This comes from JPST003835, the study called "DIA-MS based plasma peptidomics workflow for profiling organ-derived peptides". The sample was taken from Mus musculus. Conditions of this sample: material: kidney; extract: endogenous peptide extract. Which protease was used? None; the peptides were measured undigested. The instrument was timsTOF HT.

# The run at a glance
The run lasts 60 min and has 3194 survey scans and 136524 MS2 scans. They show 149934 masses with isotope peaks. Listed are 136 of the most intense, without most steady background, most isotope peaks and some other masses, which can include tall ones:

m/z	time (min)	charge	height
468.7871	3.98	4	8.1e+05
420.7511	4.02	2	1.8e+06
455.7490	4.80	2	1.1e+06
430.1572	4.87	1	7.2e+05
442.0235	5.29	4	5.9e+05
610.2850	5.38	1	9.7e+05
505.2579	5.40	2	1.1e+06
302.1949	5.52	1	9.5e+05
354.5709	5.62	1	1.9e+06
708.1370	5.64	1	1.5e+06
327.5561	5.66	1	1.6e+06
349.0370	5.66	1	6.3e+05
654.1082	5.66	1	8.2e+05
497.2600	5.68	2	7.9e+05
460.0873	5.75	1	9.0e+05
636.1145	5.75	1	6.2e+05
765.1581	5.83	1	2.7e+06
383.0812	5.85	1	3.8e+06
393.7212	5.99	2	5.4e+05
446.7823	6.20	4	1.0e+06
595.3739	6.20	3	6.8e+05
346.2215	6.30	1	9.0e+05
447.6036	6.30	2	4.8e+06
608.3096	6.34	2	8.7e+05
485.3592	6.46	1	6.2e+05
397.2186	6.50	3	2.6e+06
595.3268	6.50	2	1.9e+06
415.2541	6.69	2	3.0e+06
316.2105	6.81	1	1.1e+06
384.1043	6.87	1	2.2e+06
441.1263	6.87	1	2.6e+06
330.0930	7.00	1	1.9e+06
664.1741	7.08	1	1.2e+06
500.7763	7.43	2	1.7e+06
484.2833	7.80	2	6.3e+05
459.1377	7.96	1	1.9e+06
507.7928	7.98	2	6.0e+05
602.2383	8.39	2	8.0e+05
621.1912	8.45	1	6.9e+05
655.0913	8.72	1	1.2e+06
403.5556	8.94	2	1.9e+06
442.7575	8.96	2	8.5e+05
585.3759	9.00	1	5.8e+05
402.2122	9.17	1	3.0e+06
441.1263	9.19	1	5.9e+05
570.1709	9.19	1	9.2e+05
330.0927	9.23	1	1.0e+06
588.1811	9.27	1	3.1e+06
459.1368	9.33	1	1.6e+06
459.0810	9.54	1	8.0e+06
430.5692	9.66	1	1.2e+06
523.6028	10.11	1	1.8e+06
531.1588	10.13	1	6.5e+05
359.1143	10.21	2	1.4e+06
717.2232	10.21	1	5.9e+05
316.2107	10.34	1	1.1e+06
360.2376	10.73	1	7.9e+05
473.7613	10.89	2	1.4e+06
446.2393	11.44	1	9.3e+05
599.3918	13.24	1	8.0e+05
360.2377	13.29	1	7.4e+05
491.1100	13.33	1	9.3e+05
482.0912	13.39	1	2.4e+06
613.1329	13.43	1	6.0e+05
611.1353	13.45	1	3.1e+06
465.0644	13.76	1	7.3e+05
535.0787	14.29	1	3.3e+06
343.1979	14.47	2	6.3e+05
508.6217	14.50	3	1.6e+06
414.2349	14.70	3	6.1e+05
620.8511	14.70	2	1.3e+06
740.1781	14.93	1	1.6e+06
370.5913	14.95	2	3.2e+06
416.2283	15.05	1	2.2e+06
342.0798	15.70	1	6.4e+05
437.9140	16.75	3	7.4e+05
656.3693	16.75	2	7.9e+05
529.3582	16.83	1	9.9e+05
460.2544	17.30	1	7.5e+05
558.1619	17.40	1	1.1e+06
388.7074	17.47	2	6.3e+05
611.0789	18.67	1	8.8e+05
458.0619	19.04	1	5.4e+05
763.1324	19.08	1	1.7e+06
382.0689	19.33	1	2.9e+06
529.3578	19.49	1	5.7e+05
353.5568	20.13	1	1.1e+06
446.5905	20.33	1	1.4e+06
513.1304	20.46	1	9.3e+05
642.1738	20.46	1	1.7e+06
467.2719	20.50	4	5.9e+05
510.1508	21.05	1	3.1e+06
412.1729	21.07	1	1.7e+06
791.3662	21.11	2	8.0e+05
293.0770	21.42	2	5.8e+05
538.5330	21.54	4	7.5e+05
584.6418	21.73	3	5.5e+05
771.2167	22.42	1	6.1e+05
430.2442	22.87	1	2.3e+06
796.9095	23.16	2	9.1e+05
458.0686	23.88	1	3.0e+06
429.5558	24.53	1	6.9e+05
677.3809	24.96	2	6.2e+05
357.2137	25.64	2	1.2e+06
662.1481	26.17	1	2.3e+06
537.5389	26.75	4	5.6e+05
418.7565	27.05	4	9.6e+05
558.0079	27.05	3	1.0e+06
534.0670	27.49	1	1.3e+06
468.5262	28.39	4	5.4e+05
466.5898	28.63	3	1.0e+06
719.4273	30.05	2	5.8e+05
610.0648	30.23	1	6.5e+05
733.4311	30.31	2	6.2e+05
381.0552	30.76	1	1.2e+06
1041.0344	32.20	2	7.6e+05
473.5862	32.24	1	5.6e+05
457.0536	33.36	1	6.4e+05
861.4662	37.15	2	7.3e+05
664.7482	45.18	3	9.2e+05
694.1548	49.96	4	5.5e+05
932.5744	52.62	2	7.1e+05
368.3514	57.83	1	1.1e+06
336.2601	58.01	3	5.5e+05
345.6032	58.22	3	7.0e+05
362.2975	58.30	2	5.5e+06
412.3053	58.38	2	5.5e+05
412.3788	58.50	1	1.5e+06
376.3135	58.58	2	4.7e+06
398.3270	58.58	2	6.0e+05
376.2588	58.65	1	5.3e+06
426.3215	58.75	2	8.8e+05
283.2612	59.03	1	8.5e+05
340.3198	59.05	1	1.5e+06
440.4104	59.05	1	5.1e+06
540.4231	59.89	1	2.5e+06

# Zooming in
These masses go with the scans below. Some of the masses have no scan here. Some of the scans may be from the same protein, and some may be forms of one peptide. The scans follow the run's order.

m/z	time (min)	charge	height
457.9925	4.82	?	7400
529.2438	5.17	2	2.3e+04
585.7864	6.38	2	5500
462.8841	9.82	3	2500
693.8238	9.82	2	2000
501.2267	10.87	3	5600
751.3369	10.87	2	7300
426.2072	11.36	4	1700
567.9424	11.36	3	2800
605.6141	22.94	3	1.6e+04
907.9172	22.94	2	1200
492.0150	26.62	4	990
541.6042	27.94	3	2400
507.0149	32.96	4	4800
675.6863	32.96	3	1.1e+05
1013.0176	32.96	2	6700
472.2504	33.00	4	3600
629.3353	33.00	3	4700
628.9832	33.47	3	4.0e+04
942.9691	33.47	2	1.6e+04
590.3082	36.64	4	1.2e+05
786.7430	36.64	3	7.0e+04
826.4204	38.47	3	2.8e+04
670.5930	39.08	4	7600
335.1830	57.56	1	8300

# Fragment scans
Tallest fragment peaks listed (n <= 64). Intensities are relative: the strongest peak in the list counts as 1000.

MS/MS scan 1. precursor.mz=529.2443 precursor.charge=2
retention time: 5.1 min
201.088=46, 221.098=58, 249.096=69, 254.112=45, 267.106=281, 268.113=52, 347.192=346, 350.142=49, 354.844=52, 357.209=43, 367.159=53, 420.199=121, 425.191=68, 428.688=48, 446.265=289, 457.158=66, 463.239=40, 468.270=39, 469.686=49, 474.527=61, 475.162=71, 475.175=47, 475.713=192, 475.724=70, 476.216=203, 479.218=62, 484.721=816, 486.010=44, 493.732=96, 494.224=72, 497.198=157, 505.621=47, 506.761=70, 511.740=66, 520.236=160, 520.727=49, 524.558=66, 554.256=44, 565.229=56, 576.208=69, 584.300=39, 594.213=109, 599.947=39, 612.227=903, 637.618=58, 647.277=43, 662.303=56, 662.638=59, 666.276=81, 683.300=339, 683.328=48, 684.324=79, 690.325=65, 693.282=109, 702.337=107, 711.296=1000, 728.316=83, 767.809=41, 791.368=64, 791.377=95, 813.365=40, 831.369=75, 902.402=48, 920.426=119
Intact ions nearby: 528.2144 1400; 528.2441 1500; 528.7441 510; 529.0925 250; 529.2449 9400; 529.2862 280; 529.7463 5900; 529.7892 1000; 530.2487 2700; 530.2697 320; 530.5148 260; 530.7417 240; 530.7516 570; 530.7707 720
Ranked matches:
1) HETEDVKEA (prob. 0.99)
Protein: Cytochrome b-c1 complex subunit 7 (Uqcrb, Q9D855)
What each peak is: y2-H2O+ = 201.09; b2-H2O+ = 249.10; b2+ = 267.11; y3+ = 347.19; b3-H2O+ = 350.14; b7++ = 420.20; y4+ = 446.27; b8-H2O++ = 475.71; b8-NH3++ = 476.22; b8++ = 484.72; b4+ = 497.20; precursor-H2O++ = 520.24; precursor-NH3++ = 520.73; b5-H2O+ = 594.21; b5+ = 612.23; a6+ = 683.30; y6+ = 690.33; b6-H2O+ = 693.28; b6+ = 711.30; y7+ = 791.38; y8-H2O+ = 902.40; y8+ = 920.43

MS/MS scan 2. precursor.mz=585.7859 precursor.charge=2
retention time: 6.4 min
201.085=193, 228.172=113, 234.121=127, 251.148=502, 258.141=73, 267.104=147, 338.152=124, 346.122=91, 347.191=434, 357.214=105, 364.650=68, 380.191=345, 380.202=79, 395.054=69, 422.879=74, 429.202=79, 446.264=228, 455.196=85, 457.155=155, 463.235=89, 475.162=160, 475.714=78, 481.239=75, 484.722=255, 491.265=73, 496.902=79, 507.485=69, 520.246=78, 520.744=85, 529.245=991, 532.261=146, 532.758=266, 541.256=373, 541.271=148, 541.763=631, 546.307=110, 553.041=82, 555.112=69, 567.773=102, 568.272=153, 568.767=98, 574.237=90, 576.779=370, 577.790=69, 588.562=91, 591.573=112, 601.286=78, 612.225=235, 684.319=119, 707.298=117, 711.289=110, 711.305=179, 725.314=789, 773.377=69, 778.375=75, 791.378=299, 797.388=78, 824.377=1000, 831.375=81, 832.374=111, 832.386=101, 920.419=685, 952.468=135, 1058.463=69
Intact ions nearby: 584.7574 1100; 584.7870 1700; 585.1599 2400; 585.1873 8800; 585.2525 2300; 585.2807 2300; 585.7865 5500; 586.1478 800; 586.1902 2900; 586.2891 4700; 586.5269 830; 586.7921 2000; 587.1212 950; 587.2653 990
Compared with scan 1, the neutral mass is about 113.08 Da heavier. The peaks in common include scan 1's y3+, y4+, y7+ and y8+. Moved by the same mass, divided by the ion's charge: that scan's b2+ to 380.19 (b3+ here), b5+ to 725.31 (b6+ here), b6+ to 824.38 (b7+ here), b8++ to 541.26 (b9++ here).
Ranked matches:
1) LHETEDVKEA (prob. 0.99)
Protein: Cytochrome b-c1 complex subunit 7 (Uqcrb, Q9D855)
What each peak is: y2-H2O+ = 201.09; internal-VK = 228.17; b2+ = 251.15; internal-TED = 346.12; y3+ = 347.19; internal-VKE = 357.21; b3+ = 380.19; y4+ = 446.26; b4-H2O+ = 463.24; internal-ETED = 475.16; b4+ = 481.24; y9-H2O++ = 520.25; y9-H2O++ isotope = 520.74; y9++ = 529.25; b9-H2O++ = 532.26; b9-NH3++ = 532.76; b9++ = 541.26; precursor-H2O++ = 576.78; b6-H2O+ = 707.30; b6+ = 725.31; y7-H2O+ = 773.38; y7+ = 791.38; b7+ = 824.38; y8+ = 920.42; b8+ = 952.47

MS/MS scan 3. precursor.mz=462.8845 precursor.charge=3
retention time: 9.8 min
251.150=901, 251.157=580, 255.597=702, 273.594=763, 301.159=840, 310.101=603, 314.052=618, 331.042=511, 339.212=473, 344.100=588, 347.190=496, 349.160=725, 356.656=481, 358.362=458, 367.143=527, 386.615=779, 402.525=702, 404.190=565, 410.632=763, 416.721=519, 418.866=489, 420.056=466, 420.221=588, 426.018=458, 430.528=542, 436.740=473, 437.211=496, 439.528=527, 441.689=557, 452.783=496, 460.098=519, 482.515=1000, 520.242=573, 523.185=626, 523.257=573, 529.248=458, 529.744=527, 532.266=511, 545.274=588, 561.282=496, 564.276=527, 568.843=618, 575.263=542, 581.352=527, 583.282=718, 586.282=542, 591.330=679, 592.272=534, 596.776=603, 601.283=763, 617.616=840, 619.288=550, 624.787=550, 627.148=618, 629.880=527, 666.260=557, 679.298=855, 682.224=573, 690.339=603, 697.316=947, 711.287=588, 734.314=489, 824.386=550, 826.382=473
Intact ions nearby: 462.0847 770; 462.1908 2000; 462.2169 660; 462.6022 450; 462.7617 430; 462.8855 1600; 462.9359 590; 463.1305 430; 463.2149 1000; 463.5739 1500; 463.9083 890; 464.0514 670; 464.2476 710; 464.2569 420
Against scan 2, the neutral mass is about 216.07 Da heavier. Shared peaks include scan 2's y3+ and y9++. Moved by the same mass: scan 2's b4+ to 697.32 (b6+ here).
Ranked matches:
1) DTLHETEDVKEA (prob. 0.90)
Protein: Cytochrome b-c1 complex subunit 7 (Uqcrb, Q9D855)
What each peak is: y3+ = 347.19; b6++ = 349.16; y9-H2O++ = 520.24; y9++ = 529.25; y5+ = 561.28; b6-H2O+ = 679.30; y6+ = 690.34; b6+ = 697.32

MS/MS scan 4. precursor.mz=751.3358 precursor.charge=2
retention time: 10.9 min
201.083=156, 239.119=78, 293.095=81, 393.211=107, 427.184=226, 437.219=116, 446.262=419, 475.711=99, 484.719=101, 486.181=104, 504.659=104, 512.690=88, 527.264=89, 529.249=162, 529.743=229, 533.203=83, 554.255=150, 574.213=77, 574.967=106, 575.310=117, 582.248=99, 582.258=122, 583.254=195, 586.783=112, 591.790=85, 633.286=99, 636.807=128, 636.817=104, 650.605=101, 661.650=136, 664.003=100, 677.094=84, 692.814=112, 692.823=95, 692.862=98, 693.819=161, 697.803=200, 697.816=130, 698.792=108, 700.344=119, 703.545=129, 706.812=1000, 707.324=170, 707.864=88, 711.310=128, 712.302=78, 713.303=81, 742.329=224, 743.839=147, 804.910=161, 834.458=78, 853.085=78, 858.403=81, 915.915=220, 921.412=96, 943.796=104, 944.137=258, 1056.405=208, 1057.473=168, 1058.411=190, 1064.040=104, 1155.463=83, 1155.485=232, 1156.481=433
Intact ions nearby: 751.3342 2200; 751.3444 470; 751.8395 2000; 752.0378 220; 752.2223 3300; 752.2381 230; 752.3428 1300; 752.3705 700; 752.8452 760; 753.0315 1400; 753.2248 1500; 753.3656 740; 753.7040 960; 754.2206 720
Relative to scan 2, this peptide measures about 331.10 Da heavier. Recurring here: scan 2's y4+ and y9++. Moved by the same mass, divided by the ion's charge: scan 2's b2+ to 582.25 (b5+ here), b6+ to 1056.41 (b9+ here), b7+ to 1155.49 (b10+ here), b9++ to 706.81 (b12++ here).
Ranked matches:
1) DDTLHETEDVKEA (prob. 0.99)
Protein: Cytochrome b-c1 complex subunit 7 (Uqcrb, Q9D855)
What each peak is: b4-H2O+ = 427.18; y4+ = 446.26; y9++ = 529.25; a5+ = 554.26; b5+ = 582.25; b11-H2O++ = 633.29; y12++ = 693.82; b12-H2O++ = 697.80; b12++ = 706.81; precursor-H2O++ = 742.33; b9+ = 1056.41; y9+ = 1057.47; b10+ = 1155.49

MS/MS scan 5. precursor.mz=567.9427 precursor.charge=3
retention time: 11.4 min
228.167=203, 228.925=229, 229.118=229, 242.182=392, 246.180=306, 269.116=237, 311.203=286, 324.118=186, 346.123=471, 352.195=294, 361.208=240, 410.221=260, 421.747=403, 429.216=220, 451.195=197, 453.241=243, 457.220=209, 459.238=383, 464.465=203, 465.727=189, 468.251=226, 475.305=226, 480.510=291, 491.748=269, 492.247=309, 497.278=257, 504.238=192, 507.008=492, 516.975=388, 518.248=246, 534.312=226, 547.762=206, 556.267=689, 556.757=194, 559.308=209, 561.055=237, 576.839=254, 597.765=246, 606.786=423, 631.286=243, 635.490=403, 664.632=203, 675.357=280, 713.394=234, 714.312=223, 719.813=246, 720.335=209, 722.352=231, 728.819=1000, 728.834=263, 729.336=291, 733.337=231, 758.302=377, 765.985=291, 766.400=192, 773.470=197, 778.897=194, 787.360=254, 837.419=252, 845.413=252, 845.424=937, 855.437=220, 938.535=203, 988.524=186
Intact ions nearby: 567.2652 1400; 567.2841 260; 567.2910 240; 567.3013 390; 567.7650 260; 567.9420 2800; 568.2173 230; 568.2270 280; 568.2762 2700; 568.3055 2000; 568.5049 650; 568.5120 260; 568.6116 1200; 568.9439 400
Ranked matches:
1) LMRDDTLHETEDVK (prob. 0.99)
Protein: Cytochrome b-c1 complex subunit 7 (Uqcrb, Q9D855)
What each peak is: y2+ = 246.18; internal-TED = 346.12; internal-TLH = 352.20; y3+ = 361.21; b8++ = 491.75; b8++ isotope = 492.25; b9++ = 556.27; b10++ = 606.79; b5+ = 631.29; b6-H2O+ = 714.31; b12-H2O++ = 719.81; y6+ = 720.34; b12++ = 728.82; y12++ = 729.34; b7+ = 845.42

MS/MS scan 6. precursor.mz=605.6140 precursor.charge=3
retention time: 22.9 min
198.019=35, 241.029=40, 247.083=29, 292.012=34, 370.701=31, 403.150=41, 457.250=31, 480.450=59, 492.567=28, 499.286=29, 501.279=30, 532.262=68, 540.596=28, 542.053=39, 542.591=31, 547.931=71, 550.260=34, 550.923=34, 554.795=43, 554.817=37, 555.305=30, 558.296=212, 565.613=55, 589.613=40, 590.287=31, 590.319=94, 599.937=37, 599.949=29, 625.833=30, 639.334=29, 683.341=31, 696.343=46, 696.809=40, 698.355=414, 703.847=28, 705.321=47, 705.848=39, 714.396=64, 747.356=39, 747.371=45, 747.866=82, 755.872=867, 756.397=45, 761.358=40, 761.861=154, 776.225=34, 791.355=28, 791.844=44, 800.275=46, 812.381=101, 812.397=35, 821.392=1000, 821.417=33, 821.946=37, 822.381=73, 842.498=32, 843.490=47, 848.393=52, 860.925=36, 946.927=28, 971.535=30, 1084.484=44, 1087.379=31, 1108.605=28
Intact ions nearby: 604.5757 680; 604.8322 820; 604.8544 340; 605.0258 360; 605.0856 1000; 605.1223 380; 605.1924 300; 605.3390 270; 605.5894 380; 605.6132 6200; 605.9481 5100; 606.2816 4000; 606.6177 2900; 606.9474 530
Ranked matches:
1) [+42.0106]-MMDSEAHEKRPPMLT (prob. 0.99)
Protein: Mitochondrial nicotinamide adenine dinucleotide transporter SLC25A51 (Slc25a51, Q5HZI9)
What each peak is: y14+++ = 547.93; y9++ = 554.80; y5+ = 558.30; y10++ = 590.32; precursor-NH3+++ = 599.94; y12++ = 698.36; y6+ = 714.40; y13-NH3++ = 747.36; y13++ = 755.87; b13++ = 791.84; y14-H2O++ = 812.38; y14++ = 821.39; y7+ = 842.50; b14++ = 848.39; y8+ = 971.54; y9+ = 1108.61

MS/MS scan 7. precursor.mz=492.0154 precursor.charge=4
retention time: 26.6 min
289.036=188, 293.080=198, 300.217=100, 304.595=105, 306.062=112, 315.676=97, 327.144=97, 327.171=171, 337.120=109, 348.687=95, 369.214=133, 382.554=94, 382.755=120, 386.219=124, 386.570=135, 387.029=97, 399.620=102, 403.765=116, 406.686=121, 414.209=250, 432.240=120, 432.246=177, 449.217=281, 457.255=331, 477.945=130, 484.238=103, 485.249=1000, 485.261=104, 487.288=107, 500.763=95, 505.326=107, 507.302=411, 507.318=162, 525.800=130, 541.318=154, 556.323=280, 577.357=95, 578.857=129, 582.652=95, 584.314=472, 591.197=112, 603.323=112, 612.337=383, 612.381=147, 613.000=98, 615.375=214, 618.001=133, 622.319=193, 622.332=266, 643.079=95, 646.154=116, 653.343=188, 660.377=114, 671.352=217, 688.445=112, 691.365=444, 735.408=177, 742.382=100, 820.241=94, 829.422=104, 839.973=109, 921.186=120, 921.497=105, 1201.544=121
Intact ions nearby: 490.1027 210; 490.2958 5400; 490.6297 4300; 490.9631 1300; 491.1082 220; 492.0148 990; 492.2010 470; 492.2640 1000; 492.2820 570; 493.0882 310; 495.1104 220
Ranked matches:
1) [+42.0106]-AGRSAVSASSKWLDGFRK (prob. 0.99)
Protein: Cytochrome b-c1 complex subunit 7 (Uqcrb, Q9D855)
What each peak is: b3+ = 327.17; a4+ = 386.22; b4+ = 414.21; y11+++ = 432.24; a5+ = 457.26; b5+ = 485.25; y4+ = 507.30; a6+ = 556.32; b6+ = 584.31; y10-H2O++ = 603.32; y10++ = 612.34; y17+++ = 618.00; y5+ = 622.33; b7-H2O+ = 653.34; b7+ = 671.35; y12++ = 691.37; y6+ = 735.41; b8+ = 742.38; b9+ = 829.42; y7+ = 921.50

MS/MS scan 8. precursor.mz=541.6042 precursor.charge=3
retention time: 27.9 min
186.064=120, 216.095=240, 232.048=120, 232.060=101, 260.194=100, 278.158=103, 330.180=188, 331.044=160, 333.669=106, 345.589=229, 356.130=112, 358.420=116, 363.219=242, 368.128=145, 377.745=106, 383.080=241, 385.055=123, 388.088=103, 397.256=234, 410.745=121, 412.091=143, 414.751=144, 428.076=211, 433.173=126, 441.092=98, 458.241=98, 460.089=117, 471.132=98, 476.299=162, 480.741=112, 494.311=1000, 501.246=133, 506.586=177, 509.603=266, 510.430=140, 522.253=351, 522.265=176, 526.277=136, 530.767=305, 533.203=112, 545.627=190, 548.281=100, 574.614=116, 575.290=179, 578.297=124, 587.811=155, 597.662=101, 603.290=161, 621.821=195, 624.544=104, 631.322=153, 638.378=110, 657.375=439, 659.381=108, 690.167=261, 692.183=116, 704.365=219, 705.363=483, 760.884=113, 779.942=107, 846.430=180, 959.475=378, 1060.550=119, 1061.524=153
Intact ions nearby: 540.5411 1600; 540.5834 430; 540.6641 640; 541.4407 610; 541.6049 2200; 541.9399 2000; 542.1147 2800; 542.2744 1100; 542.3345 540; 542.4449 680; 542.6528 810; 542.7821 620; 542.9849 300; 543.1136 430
Ranked matches:
1) SQFSLTNGMYPHKL (prob. 0.99)
Protein: Large ribosomal subunit protein eL6 (Rpl6, P47911)
What each peak is: b2+ = 216.10; y2+ = 260.19; y3+ = 397.26; b4-NH3+ = 433.17; y4-H2O+ = 476.30; y4+ = 494.31; y9-NH3++ = 522.25; internal-YPHK = 526.28; y9++ = 530.77; y10-H2O++ = 578.30; y11-H2O++ = 621.82; y5+ = 657.38; y12++ = 704.37; y8+ = 959.48

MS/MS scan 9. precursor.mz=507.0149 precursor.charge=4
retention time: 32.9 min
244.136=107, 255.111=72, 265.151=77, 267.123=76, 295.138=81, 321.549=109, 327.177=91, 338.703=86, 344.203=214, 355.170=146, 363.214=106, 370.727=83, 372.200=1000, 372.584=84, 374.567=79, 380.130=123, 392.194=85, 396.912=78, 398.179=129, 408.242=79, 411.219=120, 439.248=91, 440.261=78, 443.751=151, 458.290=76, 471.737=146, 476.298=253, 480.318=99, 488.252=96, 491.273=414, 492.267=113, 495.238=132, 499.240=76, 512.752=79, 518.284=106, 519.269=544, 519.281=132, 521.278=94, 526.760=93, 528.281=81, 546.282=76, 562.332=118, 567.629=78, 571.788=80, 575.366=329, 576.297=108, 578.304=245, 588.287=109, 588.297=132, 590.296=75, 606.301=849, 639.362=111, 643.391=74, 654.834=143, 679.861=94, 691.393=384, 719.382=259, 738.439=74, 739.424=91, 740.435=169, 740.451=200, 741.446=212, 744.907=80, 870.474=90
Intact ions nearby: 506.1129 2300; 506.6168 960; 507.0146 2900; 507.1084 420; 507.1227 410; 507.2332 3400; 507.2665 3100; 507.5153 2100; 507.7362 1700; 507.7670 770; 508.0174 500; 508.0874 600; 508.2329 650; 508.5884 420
Ranked matches:
1) RSQFSLTNGMYPHKLVF (prob. 0.99)
Protein: Large ribosomal subunit protein eL6 (Rpl6, P47911)
What each peak is: b2+ = 244.14; y2+ = 265.15; b5-NH3++ = 295.14; a3+ = 344.20; b3-NH3+ = 355.17; internal-PHK = 363.21; y6++ = 370.73; b3+ = 372.20; internal-YPH = 398.18; y7-NH3++ = 443.75; internal-PHKL = 476.30; a4+ = 491.27; b4+ = 519.27; y9++ = 546.28; internal-PHKLV = 575.37; a5+ = 578.30; b5-H2O+ = 588.29; b5+ = 606.30; y5+ = 643.39; a6+ = 691.39; b6+ = 719.38; y6+ = 740.45

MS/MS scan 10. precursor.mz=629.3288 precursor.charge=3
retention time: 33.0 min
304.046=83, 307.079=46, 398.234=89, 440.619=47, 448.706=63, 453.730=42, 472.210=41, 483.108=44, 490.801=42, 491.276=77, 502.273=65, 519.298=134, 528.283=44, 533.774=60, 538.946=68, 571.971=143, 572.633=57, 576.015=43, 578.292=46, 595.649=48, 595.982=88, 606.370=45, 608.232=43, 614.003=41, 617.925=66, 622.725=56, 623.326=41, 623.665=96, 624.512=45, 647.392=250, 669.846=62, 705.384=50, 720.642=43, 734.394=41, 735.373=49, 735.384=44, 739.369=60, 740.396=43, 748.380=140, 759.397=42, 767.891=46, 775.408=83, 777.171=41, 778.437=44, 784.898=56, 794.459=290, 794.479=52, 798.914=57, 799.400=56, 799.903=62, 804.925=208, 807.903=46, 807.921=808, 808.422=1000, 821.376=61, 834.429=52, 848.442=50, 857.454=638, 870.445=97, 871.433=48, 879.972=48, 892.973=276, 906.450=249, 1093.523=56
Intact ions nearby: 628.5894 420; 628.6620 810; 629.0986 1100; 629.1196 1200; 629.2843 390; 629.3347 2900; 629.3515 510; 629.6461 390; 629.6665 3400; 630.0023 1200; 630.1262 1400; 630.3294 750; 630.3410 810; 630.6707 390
Ranked matches:
1) TAVPRYSMWFKQIMK (prob. 0.99)
Protein: Vitamin K-dependent protein Z (Proz, Q9CQW3)
What each peak is: b8++ = 453.73; y4-NH3+ = 502.27; y4+ = 519.30; y12+++ = 538.95; y13+++ = 571.97; y14+++ = 595.65; y14+++ isotope = 595.98; precursor-H2O+++ = 623.33; precursor-NH3+++ = 623.67; y5+ = 647.39; b12-H2O++ = 739.37; b12++ = 748.38; y11++ = 759.40; b7+ = 775.41; y6+ = 794.46; y12-H2O++ = 798.91; y12-NH3++ = 799.40; y12-NH3++ isotope = 799.90; b13++ = 804.93; y12++ = 807.92; y12++ isotope = 808.42; internal-PRYSMW = 821.38; y13-H2O++ = 848.44; y13++ = 857.45; b14++ = 870.45; y14++ = 892.97; b8+ = 906.45

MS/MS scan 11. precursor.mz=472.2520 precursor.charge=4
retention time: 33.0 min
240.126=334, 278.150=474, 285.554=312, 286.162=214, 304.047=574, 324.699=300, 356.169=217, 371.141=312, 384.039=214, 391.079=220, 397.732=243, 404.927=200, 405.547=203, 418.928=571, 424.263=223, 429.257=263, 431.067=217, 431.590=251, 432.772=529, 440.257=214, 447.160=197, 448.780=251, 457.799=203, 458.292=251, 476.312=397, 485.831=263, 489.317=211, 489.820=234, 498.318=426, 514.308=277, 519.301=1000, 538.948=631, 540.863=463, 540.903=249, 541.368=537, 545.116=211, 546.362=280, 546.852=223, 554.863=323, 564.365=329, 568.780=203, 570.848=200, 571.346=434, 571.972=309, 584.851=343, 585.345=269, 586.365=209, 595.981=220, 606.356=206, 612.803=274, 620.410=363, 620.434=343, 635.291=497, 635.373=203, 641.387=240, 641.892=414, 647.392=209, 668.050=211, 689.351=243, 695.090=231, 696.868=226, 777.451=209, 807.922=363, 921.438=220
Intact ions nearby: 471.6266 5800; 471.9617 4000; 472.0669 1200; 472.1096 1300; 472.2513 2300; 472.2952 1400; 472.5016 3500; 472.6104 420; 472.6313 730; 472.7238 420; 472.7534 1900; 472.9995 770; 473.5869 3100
Same neutral mass as scan 10, in a different charge state and at about the same time. Shared peaks include that scan's y4+, y5+, y12++, y12+++ and y13+++.
Ranked matches:
1) TAVPRYSMWFKQIMK (prob. 0.90)
Protein: Vitamin K-dependent protein Z (Proz, Q9CQW3)
What each peak is: y2+ = 278.15; y6++ = 397.73; y4+ = 519.30; y12+++ = 538.95; y13+++ = 571.97; y5+ = 647.39; y12++ = 807.92

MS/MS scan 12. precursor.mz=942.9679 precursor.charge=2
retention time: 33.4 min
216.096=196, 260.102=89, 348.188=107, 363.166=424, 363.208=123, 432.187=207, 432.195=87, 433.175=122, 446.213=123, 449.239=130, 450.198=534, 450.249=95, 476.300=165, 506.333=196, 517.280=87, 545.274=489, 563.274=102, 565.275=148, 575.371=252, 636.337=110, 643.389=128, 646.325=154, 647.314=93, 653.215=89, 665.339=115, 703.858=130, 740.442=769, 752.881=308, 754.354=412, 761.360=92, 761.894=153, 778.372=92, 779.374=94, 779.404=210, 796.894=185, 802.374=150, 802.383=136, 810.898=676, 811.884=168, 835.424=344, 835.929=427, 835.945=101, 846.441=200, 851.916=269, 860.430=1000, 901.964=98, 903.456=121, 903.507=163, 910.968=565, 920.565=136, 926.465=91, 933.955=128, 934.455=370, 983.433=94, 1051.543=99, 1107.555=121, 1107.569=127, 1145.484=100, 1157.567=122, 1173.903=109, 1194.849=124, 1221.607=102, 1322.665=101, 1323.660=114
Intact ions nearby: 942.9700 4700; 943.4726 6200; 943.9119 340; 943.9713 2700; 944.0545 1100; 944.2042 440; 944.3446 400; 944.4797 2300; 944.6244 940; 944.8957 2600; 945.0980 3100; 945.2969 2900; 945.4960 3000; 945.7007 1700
Relative to scan 8, this peptide measures about 262.13 Da heavier. The peaks in common include that scan's b2+. Shifted by that mass, divided by the ion's charge: that scan's y8+ to 1221.61 (y10+ here), y12++ to 835.42 (y14++ here).
Ranked matches:
1) SQFSLTNGM[+15.9949]YPHKLVF (prob. 0.99)
Protein: Large ribosomal subunit protein eL6 (Rpl6, P47911)
What each peak is: b2+ = 216.10; b3+ = 363.17; b4-H2O+ = 432.19; b4-NH3+ = 433.18; internal-FSLT = 449.24; b4+ = 450.20; internal-PHKL = 476.30; y4+ = 506.33; b5-H2O+ = 545.27; b5+ = 563.27; y5+ = 643.39; b6-H2O+ = 646.33; y6+ = 740.44; y13-H2O++ = 752.88; b13++ = 754.35; y13++ = 761.89; b7+ = 778.37; b14-NH3++ = 802.38; b14++ = 810.90; y14++ = 835.42; y14++ isotope = 835.93; b15-NH3++ = 851.92; b15++ = 860.43; y7+ = 903.51; precursor-CH4SO++ = 910.97; precursor-H2O++ = 933.96; precursor-NH3++ = 934.46; y9+ = 1107.57; b10+ = 1145.48; y10+ = 1221.61; y11+ = 1322.67; y11+ isotope = 1323.66

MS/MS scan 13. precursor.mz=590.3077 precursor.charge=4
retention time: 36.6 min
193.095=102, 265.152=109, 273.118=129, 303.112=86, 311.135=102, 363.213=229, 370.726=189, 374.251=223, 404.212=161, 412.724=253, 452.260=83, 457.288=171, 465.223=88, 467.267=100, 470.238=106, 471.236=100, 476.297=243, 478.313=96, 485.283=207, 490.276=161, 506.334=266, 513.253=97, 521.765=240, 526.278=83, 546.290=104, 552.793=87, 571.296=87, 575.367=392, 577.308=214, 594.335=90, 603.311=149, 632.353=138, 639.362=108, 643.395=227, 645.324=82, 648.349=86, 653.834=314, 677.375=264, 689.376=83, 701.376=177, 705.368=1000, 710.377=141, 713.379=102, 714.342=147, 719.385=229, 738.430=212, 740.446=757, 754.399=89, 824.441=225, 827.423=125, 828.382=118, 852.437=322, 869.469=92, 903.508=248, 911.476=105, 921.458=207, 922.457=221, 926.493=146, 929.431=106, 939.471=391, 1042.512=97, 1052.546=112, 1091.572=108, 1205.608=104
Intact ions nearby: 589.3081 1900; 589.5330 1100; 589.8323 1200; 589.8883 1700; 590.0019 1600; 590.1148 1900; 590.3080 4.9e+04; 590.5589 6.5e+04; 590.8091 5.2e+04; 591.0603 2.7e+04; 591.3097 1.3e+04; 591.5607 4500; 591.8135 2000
Compared with scan 9, this peptide measures about 333.17 Da heavier. Recurring here: that scan's y2+, y5+, y6+, y6++ and y9++. Shifted by that mass: that scan's b2+ to 577.31 (b5+ here), b3+ to 705.37 (b6+ here), b4+ to 852.44 (b7+ here), b5+ to 939.47 (b8+ here), b6+ to 1052.55 (b9+ here).
Ranked matches:
1) GYLRSQFSLTNGMYPHKLVF (prob. 0.99)
Protein: Large ribosomal subunit protein eL6 (Rpl6, P47911)
What each peak is: a2+ = 193.10; y2+ = 265.15; internal-TNG = 273.12; internal-NGM = 303.11; internal-PHK = 363.21; y6++ = 370.73; y7++ = 452.26; b8++ = 470.24; internal-PHKL = 476.30; internal-HKLV = 478.31; internal-LRSQ = 485.28; b4+ = 490.28; y4+ = 506.33; internal-YPHK = 526.28; y9++ = 546.29; internal-PHKLV = 575.37; b5+ = 577.31; y10++ = 603.31; y5+ = 643.40; y11-NH3++ = 645.32; y11++ = 653.83; a6+ = 677.38; y12-H2O++ = 701.38; b6+ = 705.37; y12++ = 710.38; y18+++ = 713.38; y6+ = 740.45; a7+ = 824.44; y14++ = 827.42; b7+ = 852.44; y7+ = 903.51; a8+ = 911.48; b8-H2O+ = 921.46; b8-H2O+ isotope = 922.46; b8+ = 939.47; b9+ = 1052.55; y9+ = 1091.57; y10+ = 1205.61

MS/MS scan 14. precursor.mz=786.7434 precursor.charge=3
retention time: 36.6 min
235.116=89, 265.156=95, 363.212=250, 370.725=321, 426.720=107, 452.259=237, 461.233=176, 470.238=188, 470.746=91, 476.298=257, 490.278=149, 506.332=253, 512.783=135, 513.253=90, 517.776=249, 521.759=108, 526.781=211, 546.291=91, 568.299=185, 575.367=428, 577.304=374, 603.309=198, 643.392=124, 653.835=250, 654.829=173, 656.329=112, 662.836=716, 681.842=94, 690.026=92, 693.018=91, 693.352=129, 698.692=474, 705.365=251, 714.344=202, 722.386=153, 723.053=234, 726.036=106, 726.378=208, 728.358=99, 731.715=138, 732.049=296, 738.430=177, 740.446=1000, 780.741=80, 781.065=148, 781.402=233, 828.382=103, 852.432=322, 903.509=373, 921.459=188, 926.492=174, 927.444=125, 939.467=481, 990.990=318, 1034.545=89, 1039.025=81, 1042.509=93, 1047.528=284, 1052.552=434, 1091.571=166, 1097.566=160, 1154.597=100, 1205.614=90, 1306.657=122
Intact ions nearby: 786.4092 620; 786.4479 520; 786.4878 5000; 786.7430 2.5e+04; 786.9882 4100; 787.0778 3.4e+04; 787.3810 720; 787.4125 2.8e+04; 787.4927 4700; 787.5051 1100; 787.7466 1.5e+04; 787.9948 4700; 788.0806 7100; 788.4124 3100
The same neutral mass as scan 13, at another charge and at about the same time. The peaks in common include that scan's y6++, y7+, y7++, y9+, y9++, y10+, y10++ and y11++.
Ranked matches:
1) GYLRSQFSLTNGMYPHKLVF (prob. 0.99)
Protein: Large ribosomal subunit protein eL6 (Rpl6, P47911)
What each peak is: y2+ = 265.16; internal-PHK = 363.21; y6++ = 370.73; b7++ = 426.72; y7++ = 452.26; b8-H2O++ = 461.23; b8++ = 470.24; internal-PHKL = 476.30; b4+ = 490.28; y4+ = 506.33; y8++ = 517.78; b9++ = 526.78; y9++ = 546.29; b10-H2O++ = 568.30; internal-PHKLV = 575.37; b5+ = 577.30; y10++ = 603.31; y5+ = 643.39; y11++ = 653.84; b12++ = 662.84; b6+ = 705.37; b13++ = 728.36; y6+ = 740.45; precursor-H2O+++ = 780.74; precursor-NH3+++ = 781.07; precursor-NH3+++ isotope = 781.40; b7+ = 852.43; y7+ = 903.51; b8-H2O+ = 921.46; b8+ = 939.47; b17++ = 990.99; y8+ = 1034.55; b18-NH3++ = 1039.03; b18++ = 1047.53; b9+ = 1052.55; y9+ = 1091.57; y10+ = 1205.61; y11+ = 1306.66

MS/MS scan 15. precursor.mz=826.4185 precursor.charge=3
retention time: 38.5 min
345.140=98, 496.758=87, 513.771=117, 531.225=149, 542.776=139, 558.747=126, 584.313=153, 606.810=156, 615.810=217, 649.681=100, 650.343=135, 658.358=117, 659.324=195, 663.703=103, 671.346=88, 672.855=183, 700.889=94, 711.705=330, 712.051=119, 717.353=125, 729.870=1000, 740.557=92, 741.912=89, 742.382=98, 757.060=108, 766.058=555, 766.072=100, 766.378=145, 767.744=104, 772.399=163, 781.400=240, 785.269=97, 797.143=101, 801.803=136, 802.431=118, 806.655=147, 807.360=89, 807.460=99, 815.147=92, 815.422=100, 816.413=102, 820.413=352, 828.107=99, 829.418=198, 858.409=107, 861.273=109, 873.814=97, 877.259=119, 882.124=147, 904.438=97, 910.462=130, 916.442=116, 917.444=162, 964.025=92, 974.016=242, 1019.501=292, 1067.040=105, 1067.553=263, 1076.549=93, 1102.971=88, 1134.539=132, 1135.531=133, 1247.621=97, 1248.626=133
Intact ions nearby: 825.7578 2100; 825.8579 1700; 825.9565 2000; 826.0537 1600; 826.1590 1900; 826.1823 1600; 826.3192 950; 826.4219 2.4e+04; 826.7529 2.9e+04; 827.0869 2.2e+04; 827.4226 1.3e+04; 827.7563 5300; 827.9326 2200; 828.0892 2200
Relative to scan 7, this peptide measures about 512.20 Da heavier. Recurring here: scan 7's b6+, b7+, b8+ and b9+. Shifted by that mass: scan 7's y4+ to 1019.50 (y7+ here), y5+ to 1134.54 (y8+ here), y6+ to 1247.62 (y9+ here).
Ranked matches:
1) [+42.0106]-AGRSAVSASSKWLDGFRKWYY (prob. 0.99)
Protein: Cytochrome b-c1 complex subunit 7 (Uqcrb, Q9D855)
What each peak is: y2+ = 345.14; b11-H2O++ = 513.77; y3+ = 531.23; b6+ = 584.31; b12-H2O++ = 606.81; b12++ = 615.81; y4+ = 659.32; b7+ = 671.35; y10++ = 717.35; b14++ = 729.87; b8+ = 742.38; y11-H2O++ = 772.40; y11++ = 781.40; y5+ = 815.42; y12-NH3++ = 816.41; precursor-H2O+++ = 820.41; b9+ = 829.42; b10+ = 916.44; b18++ = 974.02; y7+ = 1019.50; b19++ = 1067.04; y8+ = 1134.54; y9+ = 1247.62; y9+ isotope = 1248.63

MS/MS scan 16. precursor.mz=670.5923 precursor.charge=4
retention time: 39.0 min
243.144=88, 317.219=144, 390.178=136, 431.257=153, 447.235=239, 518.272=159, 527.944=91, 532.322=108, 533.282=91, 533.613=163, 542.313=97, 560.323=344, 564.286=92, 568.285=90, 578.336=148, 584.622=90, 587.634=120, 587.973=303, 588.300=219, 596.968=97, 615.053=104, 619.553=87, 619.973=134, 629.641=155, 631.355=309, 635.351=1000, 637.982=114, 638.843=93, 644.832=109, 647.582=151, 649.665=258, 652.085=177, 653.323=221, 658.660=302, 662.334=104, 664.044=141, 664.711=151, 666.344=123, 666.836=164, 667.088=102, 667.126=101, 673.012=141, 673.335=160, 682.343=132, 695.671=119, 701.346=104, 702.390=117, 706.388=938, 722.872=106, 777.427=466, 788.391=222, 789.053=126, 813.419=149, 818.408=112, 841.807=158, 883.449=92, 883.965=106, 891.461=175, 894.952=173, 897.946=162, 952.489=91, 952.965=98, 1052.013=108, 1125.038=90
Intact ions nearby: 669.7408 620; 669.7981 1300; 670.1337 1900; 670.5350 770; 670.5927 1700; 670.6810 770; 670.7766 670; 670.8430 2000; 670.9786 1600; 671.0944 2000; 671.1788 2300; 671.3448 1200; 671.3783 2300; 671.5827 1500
Ranked matches:
1) ASSKWLDGFRKWYYNAAGFNKLG (prob. 0.90)
Protein: Cytochrome b-c1 complex subunit 7 (Uqcrb, Q9D855)
What each peak is: internal-NK = 243.14; y3+ = 317.22; internal-AGFN = 390.18; y4+ = 431.26; internal-GFNK = 447.24; y5+ = 578.34; b14+++ = 596.97; y6+ = 635.35; b11++ = 638.84; b16+++ = 658.66; precursor-NH3++++ = 666.34; b17+++ = 682.34; b18+++ = 701.35; y7+ = 706.39; b12-H2O++ = 722.87; y8+ = 777.43; b7+ = 788.39; b13++ = 813.42; y9+ = 891.46; b14++ = 894.95; y18-NH3++ = 1052.01; b19++ = 1125.04

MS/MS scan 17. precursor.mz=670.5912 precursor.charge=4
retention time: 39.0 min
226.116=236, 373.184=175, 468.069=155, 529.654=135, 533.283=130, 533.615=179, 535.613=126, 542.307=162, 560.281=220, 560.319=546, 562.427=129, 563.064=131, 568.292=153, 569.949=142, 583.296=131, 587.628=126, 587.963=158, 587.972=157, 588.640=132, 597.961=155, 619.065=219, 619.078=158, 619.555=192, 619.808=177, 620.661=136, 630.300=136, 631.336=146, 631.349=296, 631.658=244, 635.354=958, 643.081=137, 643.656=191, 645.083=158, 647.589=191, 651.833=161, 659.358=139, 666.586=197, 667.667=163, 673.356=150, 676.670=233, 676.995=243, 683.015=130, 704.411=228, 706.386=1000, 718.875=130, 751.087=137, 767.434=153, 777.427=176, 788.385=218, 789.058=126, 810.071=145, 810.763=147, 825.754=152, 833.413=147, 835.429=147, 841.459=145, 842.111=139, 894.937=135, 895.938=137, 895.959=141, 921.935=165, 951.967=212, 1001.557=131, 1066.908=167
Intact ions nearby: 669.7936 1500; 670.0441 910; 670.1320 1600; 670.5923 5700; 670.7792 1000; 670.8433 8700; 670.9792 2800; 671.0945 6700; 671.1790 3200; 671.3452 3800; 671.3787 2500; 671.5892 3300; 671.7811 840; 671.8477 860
Same precursor as scan 16 and at about the same time. Shared peaks include scan 16's b7+, b14++, y6+, y7+ and y8+.
Ranked matches:
1) ASSKWLDGFRKWYYNAAGFNKLG (prob. 0.90)
Protein: Cytochrome b-c1 complex subunit 7 (Uqcrb, Q9D855)
What each peak is: b5+ = 560.28; y16+++ = 631.34; y6+ = 635.35; b6+ = 673.36; y7+ = 706.39; y8+ = 777.43; b7+ = 788.39; b14++ = 894.94; b15++ = 951.97

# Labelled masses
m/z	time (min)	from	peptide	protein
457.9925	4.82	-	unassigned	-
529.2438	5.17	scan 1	HETEDVKEA	Uqcrb
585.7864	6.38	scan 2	LHETEDVKEA	Uqcrb
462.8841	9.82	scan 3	DTLHETEDVKEA	Uqcrb
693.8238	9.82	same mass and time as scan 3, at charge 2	DTLHETEDVKEA	Uqcrb
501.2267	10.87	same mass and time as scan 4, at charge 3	DDTLHETEDVKEA	Uqcrb
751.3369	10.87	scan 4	DDTLHETEDVKEA	Uqcrb
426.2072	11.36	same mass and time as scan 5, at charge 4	LMRDDTLHETEDVK	Uqcrb
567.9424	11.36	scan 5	LMRDDTLHETEDVK	Uqcrb
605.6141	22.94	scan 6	[+42.0106]-MMDSEAHEKRPPMLT	Slc25a51
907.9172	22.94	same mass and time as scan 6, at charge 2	[+42.0106]-MMDSEAHEKRPPMLT	Slc25a51
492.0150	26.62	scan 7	[+42.0106]-AGRSAVSASSKWLDGFRK	Uqcrb
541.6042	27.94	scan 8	SQFSLTNGMYPHKL	Rpl6
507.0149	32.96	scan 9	RSQFSLTNGMYPHKLVF	Rpl6
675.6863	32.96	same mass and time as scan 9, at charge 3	RSQFSLTNGMYPHKLVF	Rpl6
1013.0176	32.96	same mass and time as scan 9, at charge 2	RSQFSLTNGMYPHKLVF	Rpl6
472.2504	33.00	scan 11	TAVPRYSMWFKQIMK	Proz
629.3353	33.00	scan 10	TAVPRYSMWFKQIMK	Proz
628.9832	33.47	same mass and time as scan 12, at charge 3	SQFSLTNGM[+15.9949]YPHKLVF	Rpl6
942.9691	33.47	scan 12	SQFSLTNGM[+15.9949]YPHKLVF	Rpl6
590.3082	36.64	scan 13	GYLRSQFSLTNGMYPHKLVF	Rpl6
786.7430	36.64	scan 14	GYLRSQFSLTNGMYPHKLVF	Rpl6
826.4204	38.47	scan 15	[+42.0106]-AGRSAVSASSKWLDGFRKWYY	Uqcrb
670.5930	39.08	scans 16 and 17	ASSKWLDGFRKWYYNAAGFNKLG	Uqcrb
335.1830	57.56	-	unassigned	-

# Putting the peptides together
- Scans 1, 2, 3, 4, 5, 7, 15, 16 and 17: 8 peptides of Cytochrome b-c1 complex subunit 7 (Uqcrb, Q9D855). These scans cover residues 2-47 of its 111 residues.
- Scans 8, 9, 12, 13 and 14: 4 peptides of Large ribosomal subunit protein eL6 (Rpl6, P47911). These scans cover residues 277-296 of its 296 residues.